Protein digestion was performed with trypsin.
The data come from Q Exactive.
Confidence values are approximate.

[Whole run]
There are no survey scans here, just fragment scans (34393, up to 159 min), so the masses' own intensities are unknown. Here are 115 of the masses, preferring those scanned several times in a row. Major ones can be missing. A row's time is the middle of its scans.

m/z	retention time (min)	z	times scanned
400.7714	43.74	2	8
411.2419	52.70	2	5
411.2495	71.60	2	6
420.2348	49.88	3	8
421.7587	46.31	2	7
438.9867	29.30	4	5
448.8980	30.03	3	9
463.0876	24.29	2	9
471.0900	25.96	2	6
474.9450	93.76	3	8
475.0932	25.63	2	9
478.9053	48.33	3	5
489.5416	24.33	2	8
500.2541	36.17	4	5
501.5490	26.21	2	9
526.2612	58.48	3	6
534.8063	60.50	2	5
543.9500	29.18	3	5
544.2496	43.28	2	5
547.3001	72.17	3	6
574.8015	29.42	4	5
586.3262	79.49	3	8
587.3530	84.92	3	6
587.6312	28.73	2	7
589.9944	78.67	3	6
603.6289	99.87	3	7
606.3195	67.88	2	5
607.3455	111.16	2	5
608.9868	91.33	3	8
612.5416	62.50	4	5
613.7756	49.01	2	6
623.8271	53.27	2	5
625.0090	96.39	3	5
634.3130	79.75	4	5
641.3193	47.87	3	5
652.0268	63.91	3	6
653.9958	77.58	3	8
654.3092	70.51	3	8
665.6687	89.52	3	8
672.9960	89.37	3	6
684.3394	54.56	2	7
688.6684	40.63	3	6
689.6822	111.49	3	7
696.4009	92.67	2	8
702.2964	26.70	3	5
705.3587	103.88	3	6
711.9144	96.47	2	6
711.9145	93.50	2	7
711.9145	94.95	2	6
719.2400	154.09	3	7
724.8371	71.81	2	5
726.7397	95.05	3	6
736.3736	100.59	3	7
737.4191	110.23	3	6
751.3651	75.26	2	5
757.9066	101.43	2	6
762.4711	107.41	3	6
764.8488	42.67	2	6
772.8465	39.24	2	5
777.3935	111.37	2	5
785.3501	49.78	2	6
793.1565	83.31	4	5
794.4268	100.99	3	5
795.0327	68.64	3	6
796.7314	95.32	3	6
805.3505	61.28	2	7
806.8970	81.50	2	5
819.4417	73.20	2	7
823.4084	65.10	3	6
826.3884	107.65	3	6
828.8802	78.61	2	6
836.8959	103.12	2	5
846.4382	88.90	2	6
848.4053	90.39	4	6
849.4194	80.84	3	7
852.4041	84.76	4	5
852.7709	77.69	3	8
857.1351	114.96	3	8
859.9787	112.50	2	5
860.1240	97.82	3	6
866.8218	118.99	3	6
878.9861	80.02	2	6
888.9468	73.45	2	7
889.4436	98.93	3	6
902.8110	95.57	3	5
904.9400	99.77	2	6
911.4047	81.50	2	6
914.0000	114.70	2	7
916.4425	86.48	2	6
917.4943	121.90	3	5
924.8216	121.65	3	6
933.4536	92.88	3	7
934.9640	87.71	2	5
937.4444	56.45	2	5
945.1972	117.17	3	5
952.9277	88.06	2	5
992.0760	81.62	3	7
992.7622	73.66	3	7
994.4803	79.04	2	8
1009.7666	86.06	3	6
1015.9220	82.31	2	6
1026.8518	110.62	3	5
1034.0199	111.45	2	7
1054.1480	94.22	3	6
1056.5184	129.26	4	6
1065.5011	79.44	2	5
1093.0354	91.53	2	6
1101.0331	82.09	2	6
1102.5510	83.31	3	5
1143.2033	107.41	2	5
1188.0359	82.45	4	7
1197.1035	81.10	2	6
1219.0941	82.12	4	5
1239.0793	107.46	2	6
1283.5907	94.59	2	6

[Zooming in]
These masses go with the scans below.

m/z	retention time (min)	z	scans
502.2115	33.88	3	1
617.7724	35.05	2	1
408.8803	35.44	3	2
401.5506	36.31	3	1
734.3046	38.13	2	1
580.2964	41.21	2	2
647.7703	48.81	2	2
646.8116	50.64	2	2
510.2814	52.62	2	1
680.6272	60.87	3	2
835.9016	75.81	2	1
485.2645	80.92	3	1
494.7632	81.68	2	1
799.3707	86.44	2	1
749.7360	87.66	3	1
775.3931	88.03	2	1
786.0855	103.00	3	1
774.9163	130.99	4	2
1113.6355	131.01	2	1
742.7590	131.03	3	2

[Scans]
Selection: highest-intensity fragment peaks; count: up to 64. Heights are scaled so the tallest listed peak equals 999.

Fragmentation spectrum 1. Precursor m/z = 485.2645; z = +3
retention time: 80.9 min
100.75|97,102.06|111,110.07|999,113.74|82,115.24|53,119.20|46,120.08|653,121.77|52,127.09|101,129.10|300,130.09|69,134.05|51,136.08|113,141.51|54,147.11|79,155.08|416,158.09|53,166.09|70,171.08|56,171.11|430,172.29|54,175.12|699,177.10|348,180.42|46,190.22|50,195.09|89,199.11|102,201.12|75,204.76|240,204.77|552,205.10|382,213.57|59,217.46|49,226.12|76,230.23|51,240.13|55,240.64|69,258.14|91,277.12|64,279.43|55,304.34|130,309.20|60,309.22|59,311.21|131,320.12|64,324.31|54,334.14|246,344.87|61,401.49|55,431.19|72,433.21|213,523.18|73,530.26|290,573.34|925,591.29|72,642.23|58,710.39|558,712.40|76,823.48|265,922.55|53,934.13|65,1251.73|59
Interpreted peaks: 102.06 [immonium E], 110.07 [immonium H], 120.08 [immonium F], 127.09 [internal-PG-CO], 155.08 [internal-PG], 158.09 [y1-NH3], 171.11 [a2], 175.12 [y1], 177.10 [internal-GF-CO], 195.09 [internal-HG], 199.11 [b2], 205.10 [internal-GF], 277.12 [internal-FE], 334.14 [internal-GFE], 431.19 [internal-PGFE], 433.21 [internal-GFEV], 530.26 [internal-PGFEV], 573.34 [y5], 710.39 [y6], 823.48 [y7], 922.55 [y8]
ID: TPGFEVIHGLLDR
Estimated confidence: probable

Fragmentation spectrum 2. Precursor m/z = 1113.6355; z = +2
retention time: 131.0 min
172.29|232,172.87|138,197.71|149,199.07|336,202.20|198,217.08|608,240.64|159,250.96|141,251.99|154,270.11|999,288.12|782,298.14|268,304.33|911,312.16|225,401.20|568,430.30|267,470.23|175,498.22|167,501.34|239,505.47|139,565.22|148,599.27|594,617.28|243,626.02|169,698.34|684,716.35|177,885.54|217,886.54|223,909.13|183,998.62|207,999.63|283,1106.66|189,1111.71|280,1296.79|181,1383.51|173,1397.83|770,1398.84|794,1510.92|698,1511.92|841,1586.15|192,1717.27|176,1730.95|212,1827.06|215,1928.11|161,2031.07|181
Interpreted peaks: 199.07 [b2-H2O], 217.08 [b2], 270.11 [b3-H2O], 288.12 [b3], 401.20 [b4], 430.30 [y4], 498.22 [b5-H2O], 501.34 [y5], 599.27 [b6-H2O], 617.28 [b6], 698.34 [b7-H2O], 716.35 [b7], 885.54 [y9], 886.54 [y9 M+1], 998.62 [y10], 1111.71 [y11], 1296.79 [y13], 1397.83 [y14], 1398.84 [y14 M+1], 1510.92 [y15], 1511.92 [y15 M+1]
ID: DTALDTVITNALIVDAVAGIIK
Estimated confidence: secure

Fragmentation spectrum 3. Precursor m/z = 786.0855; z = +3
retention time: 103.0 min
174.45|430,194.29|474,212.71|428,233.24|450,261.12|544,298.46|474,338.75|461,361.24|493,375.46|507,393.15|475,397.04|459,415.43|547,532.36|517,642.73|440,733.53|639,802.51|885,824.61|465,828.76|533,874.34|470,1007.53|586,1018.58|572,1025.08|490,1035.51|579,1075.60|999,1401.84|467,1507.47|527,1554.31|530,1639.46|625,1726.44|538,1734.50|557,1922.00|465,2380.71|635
Interpreted peaks: 361.24 [y3], 802.51 [y8], 1018.58 [y10], 1035.51 [b10], 1075.60 [y11]
ID: TSAGYNLTNLFVGSEGTLGIITK
Estimated confidence: uncertain

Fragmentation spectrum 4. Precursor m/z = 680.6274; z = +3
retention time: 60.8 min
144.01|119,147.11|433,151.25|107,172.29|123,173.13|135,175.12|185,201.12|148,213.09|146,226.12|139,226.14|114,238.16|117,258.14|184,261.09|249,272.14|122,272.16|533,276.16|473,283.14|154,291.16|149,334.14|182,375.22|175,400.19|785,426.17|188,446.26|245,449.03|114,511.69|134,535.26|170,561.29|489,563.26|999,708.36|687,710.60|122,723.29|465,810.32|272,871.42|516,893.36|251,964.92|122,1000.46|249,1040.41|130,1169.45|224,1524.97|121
Interpreted peaks: 147.11 [y1], 258.14 [y2-H2O], 272.14 [b2], 276.16 [y2], 334.14 [internal-FDA], 375.22 [y3], 400.19 [b3], 426.17 [internal-YFD], 446.26 [y4], 535.26 [a4], 561.29 [y5], 563.26 [b4], 708.36 [y6], 723.29 [b5], 810.32 [b6], 871.42 [y7], 893.36 [b7-H2O], 1000.46 [y8], 1040.41 [b8], 1169.45 [b9]
ID: RDQYC[Carbamidomethyl]STEEYFDAVEK
Estimated confidence: secure

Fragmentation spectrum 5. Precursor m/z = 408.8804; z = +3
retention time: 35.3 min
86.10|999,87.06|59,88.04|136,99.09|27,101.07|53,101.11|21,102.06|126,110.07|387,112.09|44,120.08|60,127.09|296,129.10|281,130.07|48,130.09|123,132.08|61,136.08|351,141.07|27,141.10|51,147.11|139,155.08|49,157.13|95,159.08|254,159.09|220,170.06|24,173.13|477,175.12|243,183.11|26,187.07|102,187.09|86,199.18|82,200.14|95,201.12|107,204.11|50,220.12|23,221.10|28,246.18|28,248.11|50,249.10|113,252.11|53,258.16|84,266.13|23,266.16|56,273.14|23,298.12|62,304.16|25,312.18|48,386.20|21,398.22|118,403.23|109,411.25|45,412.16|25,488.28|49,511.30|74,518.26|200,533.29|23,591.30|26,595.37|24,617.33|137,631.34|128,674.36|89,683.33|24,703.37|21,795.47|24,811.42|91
Interpreted peaks: 86.10 [immonium L/I], 101.07 [immonium Q], 101.11 [immonium K], 110.07 [immonium H], 129.10 [y1-H2O], 130.09 [y1-NH3], 136.08 [immonium Y], 147.11 [y1], 159.09 [immonium W], 252.11 [internal-GGH], 258.16 [a2], 266.16 [y2-H2O], 398.22 [y4], 511.30 [y5], 674.36 [y6], 811.42 [y7]
ID: VWQHYIGGHK
Estimated confidence: probable

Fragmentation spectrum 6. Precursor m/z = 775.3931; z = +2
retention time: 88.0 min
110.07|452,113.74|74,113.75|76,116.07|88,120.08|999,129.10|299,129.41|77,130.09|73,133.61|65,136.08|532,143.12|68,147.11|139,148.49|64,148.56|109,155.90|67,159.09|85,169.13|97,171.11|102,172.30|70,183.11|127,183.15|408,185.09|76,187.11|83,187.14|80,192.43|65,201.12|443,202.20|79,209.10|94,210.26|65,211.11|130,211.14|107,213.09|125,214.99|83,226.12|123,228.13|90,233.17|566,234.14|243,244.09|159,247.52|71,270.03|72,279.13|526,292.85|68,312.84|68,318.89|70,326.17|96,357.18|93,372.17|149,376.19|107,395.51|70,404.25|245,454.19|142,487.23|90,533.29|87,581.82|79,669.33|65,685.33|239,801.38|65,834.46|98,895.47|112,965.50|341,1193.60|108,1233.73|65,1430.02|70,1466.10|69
Interpreted peaks: 129.10 [y1-H2O], 130.09 [y1-NH3], 147.11 [y1], 201.12 [a2], 211.11 [b2-H2O], 234.14 [y2], 357.18 [b3], 404.25 [y4], 454.19 [b4-H2O], 533.29 [y5], 834.46 [y8], 965.50 [y9], 1193.60 [y11]
ID: EVQDLMSTLEAVSK
Estimated confidence: secure

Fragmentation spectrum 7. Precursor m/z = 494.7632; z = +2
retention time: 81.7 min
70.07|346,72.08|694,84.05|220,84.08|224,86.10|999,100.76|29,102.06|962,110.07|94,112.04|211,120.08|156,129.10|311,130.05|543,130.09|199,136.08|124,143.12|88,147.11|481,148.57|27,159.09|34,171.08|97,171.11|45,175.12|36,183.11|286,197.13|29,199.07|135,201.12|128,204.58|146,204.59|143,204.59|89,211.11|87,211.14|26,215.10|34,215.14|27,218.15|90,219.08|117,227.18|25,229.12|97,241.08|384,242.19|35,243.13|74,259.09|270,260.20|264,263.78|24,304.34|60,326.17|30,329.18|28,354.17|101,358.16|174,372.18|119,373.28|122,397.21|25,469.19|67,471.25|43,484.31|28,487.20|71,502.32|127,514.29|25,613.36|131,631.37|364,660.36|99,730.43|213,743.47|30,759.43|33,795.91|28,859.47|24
Interpreted peaks: 84.05 [immonium E-H2O], 84.08 [immonium K-NH3], 86.10 [immonium L/I], 102.06 [a1], 129.10 [y1-H2O], 130.09 [y1-NH3], 147.11 [y1], 201.12 [internal-ID-CO], 215.14 [internal-EI-CO], 227.18 [internal-IL], 229.12 [internal-ID], 241.08 [b2-H2O], 242.19 [y2-H2O], 243.13 [internal-EI], 259.09 [b2], 260.20 [y2], 354.17 [b3-H2O], 358.16 [internal-EID], 372.18 [b3], 373.28 [y3], 469.19 [b4-H2O], 471.25 [internal-IDEI], 484.31 [y4-H2O], 487.20 [b4], 502.32 [y4], 730.43 [y6], 859.47 [y7]
ID: EEIDEILK
Estimated confidence: secure

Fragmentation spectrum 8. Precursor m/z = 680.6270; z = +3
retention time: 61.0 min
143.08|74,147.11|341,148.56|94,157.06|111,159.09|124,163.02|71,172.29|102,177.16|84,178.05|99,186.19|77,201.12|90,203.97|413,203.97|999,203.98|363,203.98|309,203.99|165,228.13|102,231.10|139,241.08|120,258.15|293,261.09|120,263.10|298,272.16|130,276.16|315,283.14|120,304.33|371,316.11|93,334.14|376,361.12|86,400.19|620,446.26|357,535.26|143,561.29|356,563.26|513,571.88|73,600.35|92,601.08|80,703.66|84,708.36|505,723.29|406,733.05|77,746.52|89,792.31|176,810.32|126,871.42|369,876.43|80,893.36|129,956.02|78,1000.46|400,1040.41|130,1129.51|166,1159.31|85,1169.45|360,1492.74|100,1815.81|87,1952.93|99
The same precursor as scan 4 and at about the same time. Shared peaks include scan 4's b9, y1, y2, y4, y5, y6, y7 and y8.
Interpreted peaks: 147.11 [y1], 231.10 [internal-TE], 258.15 [y2-H2O], 263.10 [internal-FD], 276.16 [y2], 334.14 [internal-FDA], 400.19 [b3], 446.26 [y4], 535.26 [a4], 561.29 [y5], 563.26 [b4], 708.36 [y6], 723.29 [b5], 792.31 [b6-H2O], 810.32 [b6], 871.42 [y7], 893.36 [b7-H2O], 1000.46 [y8], 1040.41 [b8], 1129.51 [y9], 1169.45 [b9]
ID: RDQYC[Carbamidomethyl]STEEYFDAVEK
Estimated confidence: secure

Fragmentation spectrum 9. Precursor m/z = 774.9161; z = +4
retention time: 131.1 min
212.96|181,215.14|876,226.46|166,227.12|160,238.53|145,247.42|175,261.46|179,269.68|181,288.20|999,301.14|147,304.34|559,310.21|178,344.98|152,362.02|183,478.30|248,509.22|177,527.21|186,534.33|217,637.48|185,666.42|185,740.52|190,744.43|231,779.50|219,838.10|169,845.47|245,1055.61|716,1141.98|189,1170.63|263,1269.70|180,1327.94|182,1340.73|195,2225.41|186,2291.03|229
Interpreted peaks: 215.14 [a2], 288.20 [y2], 310.21 [internal-IPV], 534.33 [b5-H2O], 744.43 [y6], 845.47 [y7], 1055.61 [y9], 1170.63 [y10], 1269.70 [y11], 1340.73 [y12]
ID: EIPVISVVAIMGTTEESAVDPLTEVLN[Deamidated]IR
Estimated confidence: probable

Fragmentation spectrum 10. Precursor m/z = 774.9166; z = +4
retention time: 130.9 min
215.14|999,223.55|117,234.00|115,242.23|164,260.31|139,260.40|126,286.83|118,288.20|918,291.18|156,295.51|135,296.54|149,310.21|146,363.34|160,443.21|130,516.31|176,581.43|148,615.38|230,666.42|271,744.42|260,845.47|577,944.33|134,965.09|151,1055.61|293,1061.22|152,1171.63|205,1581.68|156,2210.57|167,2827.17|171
Same precursor as scan 9 and at about the same time. The peaks in common include scan 9's y2, y6, y7 and y9.
Interpreted peaks: 215.14 [a2], 288.20 [y2], 310.21 [internal-IPV], 516.31 [y4], 615.38 [y5], 744.42 [y6], 845.47 [y7], 1055.61 [y9]
ID: EIPVISVVAIMGTTEESAVDPLTEVLN[Deamidated]IR
Estimated confidence: uncertain

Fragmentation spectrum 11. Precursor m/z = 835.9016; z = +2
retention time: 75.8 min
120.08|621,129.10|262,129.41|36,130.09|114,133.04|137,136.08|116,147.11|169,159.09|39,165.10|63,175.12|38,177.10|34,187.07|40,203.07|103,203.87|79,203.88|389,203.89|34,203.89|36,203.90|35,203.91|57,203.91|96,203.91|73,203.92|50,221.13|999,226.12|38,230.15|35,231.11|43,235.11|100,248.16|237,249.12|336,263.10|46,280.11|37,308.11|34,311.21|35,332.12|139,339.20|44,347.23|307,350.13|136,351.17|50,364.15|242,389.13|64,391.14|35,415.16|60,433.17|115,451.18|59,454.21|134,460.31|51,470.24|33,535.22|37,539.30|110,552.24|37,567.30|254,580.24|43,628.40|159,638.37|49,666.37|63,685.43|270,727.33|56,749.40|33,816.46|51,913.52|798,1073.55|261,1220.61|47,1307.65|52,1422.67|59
Interpreted peaks: 120.08 [immonium F], 129.10 [y1-H2O], 130.09 [y1-NH3], 133.04 [immonium C(cam)], 147.11 [y1], 203.07 [internal-DS], 221.13 [a2], 226.12 [internal-GPA], 230.15 [y2-H2O], 231.11 [b2-H2O], 235.11 [internal-SF], 248.16 [y2], 249.12 [b2], 263.10 [internal-FD], 280.11 [internal-FC[Carbamidomethyl]-CO], 308.11 [internal-FC[Carbamidomethyl]], 332.12 [internal-FDS-H2O], 339.20 [internal-GPAI], 347.23 [y3], 350.13 [internal-FDS], 364.15 [b3], 389.13 [internal-C[Carbamidomethyl]PM], 433.17 [b4-H2O], 451.18 [b4], 454.21 [internal-PMGPA], 460.31 [y4], 567.30 [internal-PMGPAI], 580.24 [b5-H2O], 628.40 [y6], 685.43 [y7], 816.46 [y8], 913.52 [y9], 1073.55 [y10], 1220.61 [y11], 1307.65 [y12], 1422.67 [y13]
ID: TFDSFC[Carbamidomethyl]PMGPAIVTK
Estimated confidence: secure

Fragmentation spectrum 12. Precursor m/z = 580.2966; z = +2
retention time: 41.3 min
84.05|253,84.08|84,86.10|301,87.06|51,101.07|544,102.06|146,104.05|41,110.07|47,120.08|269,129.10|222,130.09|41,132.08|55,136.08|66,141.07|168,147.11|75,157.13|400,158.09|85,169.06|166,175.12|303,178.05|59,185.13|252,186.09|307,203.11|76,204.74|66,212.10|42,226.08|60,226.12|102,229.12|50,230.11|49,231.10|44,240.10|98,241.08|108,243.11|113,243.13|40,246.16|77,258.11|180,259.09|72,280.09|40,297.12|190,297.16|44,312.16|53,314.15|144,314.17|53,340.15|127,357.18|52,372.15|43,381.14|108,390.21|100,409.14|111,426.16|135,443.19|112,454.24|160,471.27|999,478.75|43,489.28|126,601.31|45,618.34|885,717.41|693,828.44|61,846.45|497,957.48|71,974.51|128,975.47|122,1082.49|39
Interpreted peaks: 84.05 [immonium E-H2O], 87.06 [immonium N], 101.07 [immonium Q], 102.06 [immonium E], 120.08 [immonium F], 158.09 [a2], 169.06 [b2-NH3], 175.12 [y1], 186.09 [b2], 226.12 [internal-PQ], 229.12 [internal-EV], 230.11 [internal-QE-CO], 240.10 [internal-QE-H2O], 243.11 [internal-NQ], 246.16 [y2], 258.11 [internal-QE], 297.12 [b3-NH3], 297.16 [internal-PQA], 314.15 [b3], 357.18 [internal-QEV], 372.15 [internal-NQE], 426.16 [b4-NH3], 443.19 [b4], 454.24 [y4-NH3], 471.27 [y4], 478.75 [y8-H2O++], 601.31 [y5-NH3], 618.34 [y5], 717.41 [y6], 828.44 [y7-H2O], 846.45 [y7], 957.48 [y8-NH3], 974.51 [y8]
ID: ANQEVFPQAR
Estimated confidence: secure

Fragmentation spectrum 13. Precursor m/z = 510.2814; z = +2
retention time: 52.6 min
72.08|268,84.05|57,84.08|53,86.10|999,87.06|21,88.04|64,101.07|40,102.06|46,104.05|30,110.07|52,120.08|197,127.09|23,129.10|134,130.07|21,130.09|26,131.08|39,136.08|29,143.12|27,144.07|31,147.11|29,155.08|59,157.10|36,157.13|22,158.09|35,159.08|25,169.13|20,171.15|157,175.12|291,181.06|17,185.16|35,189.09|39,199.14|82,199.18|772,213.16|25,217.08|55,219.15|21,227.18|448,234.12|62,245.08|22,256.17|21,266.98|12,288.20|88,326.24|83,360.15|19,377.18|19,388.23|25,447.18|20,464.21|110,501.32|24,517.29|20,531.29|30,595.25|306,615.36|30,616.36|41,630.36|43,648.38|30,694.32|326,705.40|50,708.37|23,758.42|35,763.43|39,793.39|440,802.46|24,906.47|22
Interpreted peaks: 72.08 [immonium V], 86.10 [immonium L/I], 88.04 [immonium D], 104.05 [immonium M], 158.09 [y1-NH3], 171.15 [internal-VV-CO], 175.12 [y1], 185.16 [internal-IV-CO], 199.14 [internal-VV], 199.18 [a2], 213.16 [internal-IV], 227.18 [b2], 326.24 [b3], 360.15 [y3-NH3], 377.18 [y3], 447.18 [y4-NH3], 464.21 [y4], 595.25 [y5], 694.32 [y6], 793.39 [y7], 906.47 [y8]
ID: LIVVMSSDR
Estimated confidence: secure

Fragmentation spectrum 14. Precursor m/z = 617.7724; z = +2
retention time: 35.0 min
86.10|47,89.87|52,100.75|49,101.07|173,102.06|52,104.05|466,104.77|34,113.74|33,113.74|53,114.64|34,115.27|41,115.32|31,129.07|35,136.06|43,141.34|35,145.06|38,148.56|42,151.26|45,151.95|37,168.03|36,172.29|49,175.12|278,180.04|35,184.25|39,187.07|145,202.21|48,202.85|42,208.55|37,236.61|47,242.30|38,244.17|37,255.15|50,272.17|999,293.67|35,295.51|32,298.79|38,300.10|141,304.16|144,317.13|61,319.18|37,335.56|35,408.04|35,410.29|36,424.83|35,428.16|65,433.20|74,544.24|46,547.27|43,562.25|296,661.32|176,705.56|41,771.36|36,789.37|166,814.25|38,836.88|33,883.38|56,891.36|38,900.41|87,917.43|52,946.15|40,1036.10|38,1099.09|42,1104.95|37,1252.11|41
Interpreted peaks: 101.07 [immonium Q], 102.06 [a1], 104.05 [immonium M], 175.12 [y1], 187.07 [b2], 300.10 [b3-H2O], 304.16 [y2], 317.13 [internal-GMQ], 428.16 [b4-H2O], 433.20 [y3], 544.24 [y4-H2O], 562.25 [y4], 661.32 [y5], 771.36 [y6-H2O], 789.37 [y6], 900.41 [y7-NH3], 917.43 [y7]
ID: EGMQQVEEER
Estimated confidence: secure

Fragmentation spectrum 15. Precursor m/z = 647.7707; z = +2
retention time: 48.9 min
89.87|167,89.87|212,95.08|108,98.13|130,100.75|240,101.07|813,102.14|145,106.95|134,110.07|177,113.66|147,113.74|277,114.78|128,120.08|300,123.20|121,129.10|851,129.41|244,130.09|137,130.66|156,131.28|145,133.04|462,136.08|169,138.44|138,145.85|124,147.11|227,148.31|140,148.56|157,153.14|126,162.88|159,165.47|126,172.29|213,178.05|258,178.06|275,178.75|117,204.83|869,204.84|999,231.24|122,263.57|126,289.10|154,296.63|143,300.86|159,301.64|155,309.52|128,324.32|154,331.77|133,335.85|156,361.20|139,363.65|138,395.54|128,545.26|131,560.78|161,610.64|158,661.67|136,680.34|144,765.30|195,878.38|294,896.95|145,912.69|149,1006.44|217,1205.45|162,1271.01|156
Interpreted peaks: 101.07 [immonium Q], 133.04 [a1], 289.10 [b2], 361.20 [y2], 765.30 [y5], 878.38 [y6], 1006.44 [y7]
ID: C[Carbamidomethyl]QQIC[Carbamidomethyl]DEWR
Estimated confidence: probable

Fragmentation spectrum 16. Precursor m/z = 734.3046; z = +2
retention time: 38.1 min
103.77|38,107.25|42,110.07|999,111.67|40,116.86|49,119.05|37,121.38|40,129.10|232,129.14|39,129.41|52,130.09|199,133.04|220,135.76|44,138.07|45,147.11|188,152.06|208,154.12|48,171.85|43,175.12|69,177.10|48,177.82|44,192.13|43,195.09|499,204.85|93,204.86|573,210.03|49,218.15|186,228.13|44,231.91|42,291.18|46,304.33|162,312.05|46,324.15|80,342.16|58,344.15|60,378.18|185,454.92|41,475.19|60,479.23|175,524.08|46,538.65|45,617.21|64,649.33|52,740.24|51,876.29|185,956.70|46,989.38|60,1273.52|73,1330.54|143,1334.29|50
Interpreted peaks: 110.07 [immonium H], 129.10 [y1-H2O], 130.09 [y1-NH3], 133.04 [immonium C(cam)], 147.11 [y1], 195.09 [b2], 218.15 [y2], 324.15 [b3-H2O], 342.16 [b3], 378.18 [y3], 479.23 [y4], 617.21 [b5], 649.33 [y6], 876.29 [b8], 989.38 [b9], 1273.52 [y11], 1330.54 [y12]
ID: HGFC[Carbamidomethyl]DSDGITC[Carbamidomethyl]AK
Estimated confidence: secure

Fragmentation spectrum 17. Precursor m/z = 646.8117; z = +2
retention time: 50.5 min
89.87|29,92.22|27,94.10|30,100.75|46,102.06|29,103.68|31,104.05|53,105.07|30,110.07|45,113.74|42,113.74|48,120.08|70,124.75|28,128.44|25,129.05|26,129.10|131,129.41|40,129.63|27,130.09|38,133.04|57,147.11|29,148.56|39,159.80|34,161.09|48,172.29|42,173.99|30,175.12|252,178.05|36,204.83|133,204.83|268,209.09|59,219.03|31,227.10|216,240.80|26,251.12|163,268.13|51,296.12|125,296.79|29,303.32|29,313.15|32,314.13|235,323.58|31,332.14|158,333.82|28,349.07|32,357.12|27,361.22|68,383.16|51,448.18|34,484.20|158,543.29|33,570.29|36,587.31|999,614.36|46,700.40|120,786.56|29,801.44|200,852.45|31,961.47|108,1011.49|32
Interpreted peaks: none made
ID: no reliable match

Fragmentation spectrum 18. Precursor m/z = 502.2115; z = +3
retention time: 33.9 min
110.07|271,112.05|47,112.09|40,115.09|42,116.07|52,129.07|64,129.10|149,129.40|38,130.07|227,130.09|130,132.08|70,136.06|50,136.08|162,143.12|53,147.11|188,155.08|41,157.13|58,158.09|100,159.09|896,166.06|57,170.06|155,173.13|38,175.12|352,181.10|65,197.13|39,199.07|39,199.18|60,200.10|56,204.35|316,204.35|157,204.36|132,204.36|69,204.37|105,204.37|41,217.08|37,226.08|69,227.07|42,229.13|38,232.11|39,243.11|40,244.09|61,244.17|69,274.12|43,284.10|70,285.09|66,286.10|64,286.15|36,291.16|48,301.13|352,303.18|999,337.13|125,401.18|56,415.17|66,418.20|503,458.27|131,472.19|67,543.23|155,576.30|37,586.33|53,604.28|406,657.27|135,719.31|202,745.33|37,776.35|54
Interpreted peaks: 110.07 [immonium H], 112.09 [immonium R-NH3], 129.07 [internal-GA], 136.08 [immonium Y], 158.09 [y1-NH3], 159.09 [immonium W], 175.12 [y1], 226.08 [internal-NE-H2O], 229.13 [y2-NH3], 243.11 [internal-NGA], 244.09 [internal-NE], 286.15 [y3-NH3], 301.13 [b2], 303.18 [y3], 401.18 [y4-NH3], 415.17 [b3], 418.20 [y4], 472.19 [b4], 543.23 [b5], 604.28 [y5], 657.27 [b6], 719.31 [y6]
ID: YHNGANEDWDGAR
Estimated confidence: secure

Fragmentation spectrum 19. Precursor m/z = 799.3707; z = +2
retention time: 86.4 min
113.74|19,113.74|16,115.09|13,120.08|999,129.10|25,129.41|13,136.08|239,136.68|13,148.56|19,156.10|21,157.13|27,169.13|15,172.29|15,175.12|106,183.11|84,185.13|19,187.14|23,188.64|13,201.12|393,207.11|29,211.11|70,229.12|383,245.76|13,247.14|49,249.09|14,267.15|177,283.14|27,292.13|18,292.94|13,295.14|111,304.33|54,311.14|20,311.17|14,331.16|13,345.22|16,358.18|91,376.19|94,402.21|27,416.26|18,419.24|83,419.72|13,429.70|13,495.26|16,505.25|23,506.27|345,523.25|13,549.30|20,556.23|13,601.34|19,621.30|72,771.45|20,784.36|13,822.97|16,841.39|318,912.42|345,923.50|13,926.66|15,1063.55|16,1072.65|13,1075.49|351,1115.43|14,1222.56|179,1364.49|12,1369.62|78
Interpreted peaks: 120.08 [immonium F], 136.08 [immonium Y], 175.12 [y1], 201.12 [a2], 211.11 [b2-H2O], 229.12 [b2], 247.14 [internal-VF], 267.15 [internal-FF-CO], 283.14 [internal-FY-CO], 292.13 [internal-YAG], 295.14 [internal-FF], 311.14 [internal-FY], 358.18 [b3-H2O], 376.19 [b3], 402.21 [y3-NH3], 419.24 [y3], 495.26 [a4], 505.25 [b4-H2O], 506.27 [y4], 523.25 [b4], 621.30 [y5], 784.36 [y6], 841.39 [y7], 912.42 [y8], 1075.49 [y9], 1222.56 [y10], 1369.62 [y11]
ID: EVFFYAGYDSPFR
Estimated confidence: secure

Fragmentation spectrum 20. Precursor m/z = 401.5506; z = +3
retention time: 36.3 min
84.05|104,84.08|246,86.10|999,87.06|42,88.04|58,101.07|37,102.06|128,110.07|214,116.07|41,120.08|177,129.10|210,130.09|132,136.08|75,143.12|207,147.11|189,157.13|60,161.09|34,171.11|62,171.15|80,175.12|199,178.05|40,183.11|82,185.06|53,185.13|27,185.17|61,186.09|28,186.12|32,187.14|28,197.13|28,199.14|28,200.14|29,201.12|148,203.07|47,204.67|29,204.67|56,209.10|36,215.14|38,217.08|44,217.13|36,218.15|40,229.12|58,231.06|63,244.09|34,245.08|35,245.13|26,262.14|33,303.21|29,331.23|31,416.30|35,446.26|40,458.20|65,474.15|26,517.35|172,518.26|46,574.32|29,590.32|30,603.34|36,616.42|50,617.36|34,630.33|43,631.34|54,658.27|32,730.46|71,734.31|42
Interpreted peaks: 84.05 [immonium E-H2O], 84.08 [immonium K-NH3], 86.10 [immonium L/I], 87.06 [immonium N], 88.04 [immonium D], 102.06 [immonium E], 175.12 [y1], 200.14 [y3-NH3++], 201.12 [a2], 229.12 [b2], 303.21 [y2], 416.30 [y3], 474.15 [internal-DDEN], 517.35 [y4], 616.42 [y5], 730.46 [y6]
ID: LDDENVTLKR
Estimated confidence: secure

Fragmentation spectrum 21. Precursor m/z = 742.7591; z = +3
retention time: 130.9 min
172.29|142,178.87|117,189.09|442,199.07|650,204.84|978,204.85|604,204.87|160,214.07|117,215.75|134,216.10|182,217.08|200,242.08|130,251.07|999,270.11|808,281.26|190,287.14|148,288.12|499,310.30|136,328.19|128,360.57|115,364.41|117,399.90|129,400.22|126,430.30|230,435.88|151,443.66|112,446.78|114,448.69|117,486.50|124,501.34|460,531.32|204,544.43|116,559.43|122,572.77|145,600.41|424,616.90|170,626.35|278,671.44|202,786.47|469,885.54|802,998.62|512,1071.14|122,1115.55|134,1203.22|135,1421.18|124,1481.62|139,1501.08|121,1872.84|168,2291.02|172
Same neutral mass as scan 2, in a different charge state and at about the same time. The peaks in common include that scan's b2, b3, y4, y5, y9 and y10.
Interpreted peaks: 189.09 [a2], 199.07 [b2-H2O], 216.10 [internal-TN], 217.08 [b2], 270.11 [b3-H2O], 287.14 [internal-TNA], 288.12 [b3], 328.19 [internal-IVD], 400.22 [internal-ITNA], 430.30 [y4], 501.34 [y5], 600.41 [y6], 671.44 [y7], 786.47 [y8], 885.54 [y9], 998.62 [y10], 1115.55 [b11]
ID: DTALDTVITNALIVDAVAGIIK
Estimated confidence: probable

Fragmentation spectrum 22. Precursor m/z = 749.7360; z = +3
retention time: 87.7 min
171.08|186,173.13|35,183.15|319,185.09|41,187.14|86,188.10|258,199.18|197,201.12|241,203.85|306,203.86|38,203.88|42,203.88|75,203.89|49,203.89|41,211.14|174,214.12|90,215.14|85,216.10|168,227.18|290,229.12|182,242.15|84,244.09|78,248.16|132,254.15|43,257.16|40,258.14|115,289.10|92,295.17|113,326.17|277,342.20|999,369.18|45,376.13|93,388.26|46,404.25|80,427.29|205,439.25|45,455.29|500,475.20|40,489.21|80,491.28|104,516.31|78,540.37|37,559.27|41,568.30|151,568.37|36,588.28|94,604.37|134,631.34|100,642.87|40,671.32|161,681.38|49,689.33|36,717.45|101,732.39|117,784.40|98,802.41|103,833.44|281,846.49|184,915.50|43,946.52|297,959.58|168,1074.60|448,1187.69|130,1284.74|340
Interpreted peaks: 173.13 [a2], 201.12 [b2], 257.16 [y2-H2O], 258.14 [y2-NH3], 342.20 [internal-LLD], 376.13 [internal-SC[Carbamidomethyl]Q], 388.26 [y3], 427.29 [internal-VTLL], 475.20 [internal-SC[Carbamidomethyl]QV], 489.21 [b4], 516.31 [y4], 588.28 [b5], 631.34 [y5], 671.32 [b6-H2O], 689.33 [b6], 732.39 [y6], 784.40 [b7-H2O], 802.41 [b7], 833.44 [y7], 915.50 [b8], 946.52 [y8]
ID: ISC[Carbamidomethyl]QVTLLDGTILTTDQLQK
Estimated confidence: secure
Looks chimeric with: NTPLDLEILSGVTK, charge 2, m/z 750.42; its peaks: 216.10 [b2], 248.16 [y2], 404.25 [y4], 491.28 [y5], 604.37 [y6], 717.45 [y7], 846.49 [y8], 959.58 [y9], 1074.60 [y10], 1187.69 [y11], 1284.74 [y12]

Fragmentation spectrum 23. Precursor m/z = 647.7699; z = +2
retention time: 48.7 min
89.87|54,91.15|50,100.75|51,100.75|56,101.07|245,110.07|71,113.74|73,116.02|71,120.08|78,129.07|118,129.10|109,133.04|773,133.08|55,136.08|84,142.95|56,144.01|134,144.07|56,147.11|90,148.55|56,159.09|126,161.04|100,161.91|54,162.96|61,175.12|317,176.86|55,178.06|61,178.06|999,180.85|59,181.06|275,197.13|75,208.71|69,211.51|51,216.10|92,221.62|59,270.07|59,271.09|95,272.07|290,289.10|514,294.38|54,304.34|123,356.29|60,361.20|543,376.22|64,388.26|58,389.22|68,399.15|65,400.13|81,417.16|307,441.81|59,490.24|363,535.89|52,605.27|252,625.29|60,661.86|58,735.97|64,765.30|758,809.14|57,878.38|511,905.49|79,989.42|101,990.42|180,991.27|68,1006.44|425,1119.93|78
The same precursor as scan 15 and at about the same time. The peaks in common include scan 15's b2, y2, y5, y6 and y7.
Interpreted peaks: 101.07 [immonium Q], 133.04 [a1], 159.09 [immonium W], 175.12 [y1], 271.09 [b2-H2O], 272.07 [b2-NH3], 289.10 [b2], 361.20 [y2], 399.15 [b3-H2O], 400.13 [b3-NH3], 417.16 [b3], 490.24 [y3], 605.27 [y4], 765.30 [y5], 878.38 [y6], 989.42 [y7-NH3], 1006.44 [y7]
ID: C[Carbamidomethyl]QQIC[Carbamidomethyl]DEWR
Estimated confidence: secure

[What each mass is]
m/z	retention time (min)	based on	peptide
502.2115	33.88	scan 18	YHNGANEDWDGAR
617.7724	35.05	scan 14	EGMQQVEEER
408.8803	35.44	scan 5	VWQHYIGGHK
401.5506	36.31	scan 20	LDDENVTLKR
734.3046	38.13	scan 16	HGFC[Carbamidomethyl]DSDGITC[Carbamidomethyl]AK
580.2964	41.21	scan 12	ANQEVFPQAR
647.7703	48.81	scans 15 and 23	C[Carbamidomethyl]QQIC[Carbamidomethyl]DEWR
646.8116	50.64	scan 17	unlabelled
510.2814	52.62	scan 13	LIVVMSSDR
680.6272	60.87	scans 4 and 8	RDQYC[Carbamidomethyl]STEEYFDAVEK
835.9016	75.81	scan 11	TFDSFC[Carbamidomethyl]PMGPAIVTK
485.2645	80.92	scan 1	TPGFEVIHGLLDR
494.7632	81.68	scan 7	EEIDEILK
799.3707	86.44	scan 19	EVFFYAGYDSPFR
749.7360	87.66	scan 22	ISC[Carbamidomethyl]QVTLLDGTILTTDQLQK
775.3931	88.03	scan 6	EVQDLMSTLEAVSK
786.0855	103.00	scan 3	TSAGYNLTNLFVGSEGTLGIITK (uncertain)
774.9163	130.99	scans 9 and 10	EIPVISVVAIMGTTEESAVDPLTEVLN[Deamidated]IR
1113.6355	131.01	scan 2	DTALDTVITNALIVDAVAGIIK
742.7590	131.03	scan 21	DTALDTVITNALIVDAVAGIIK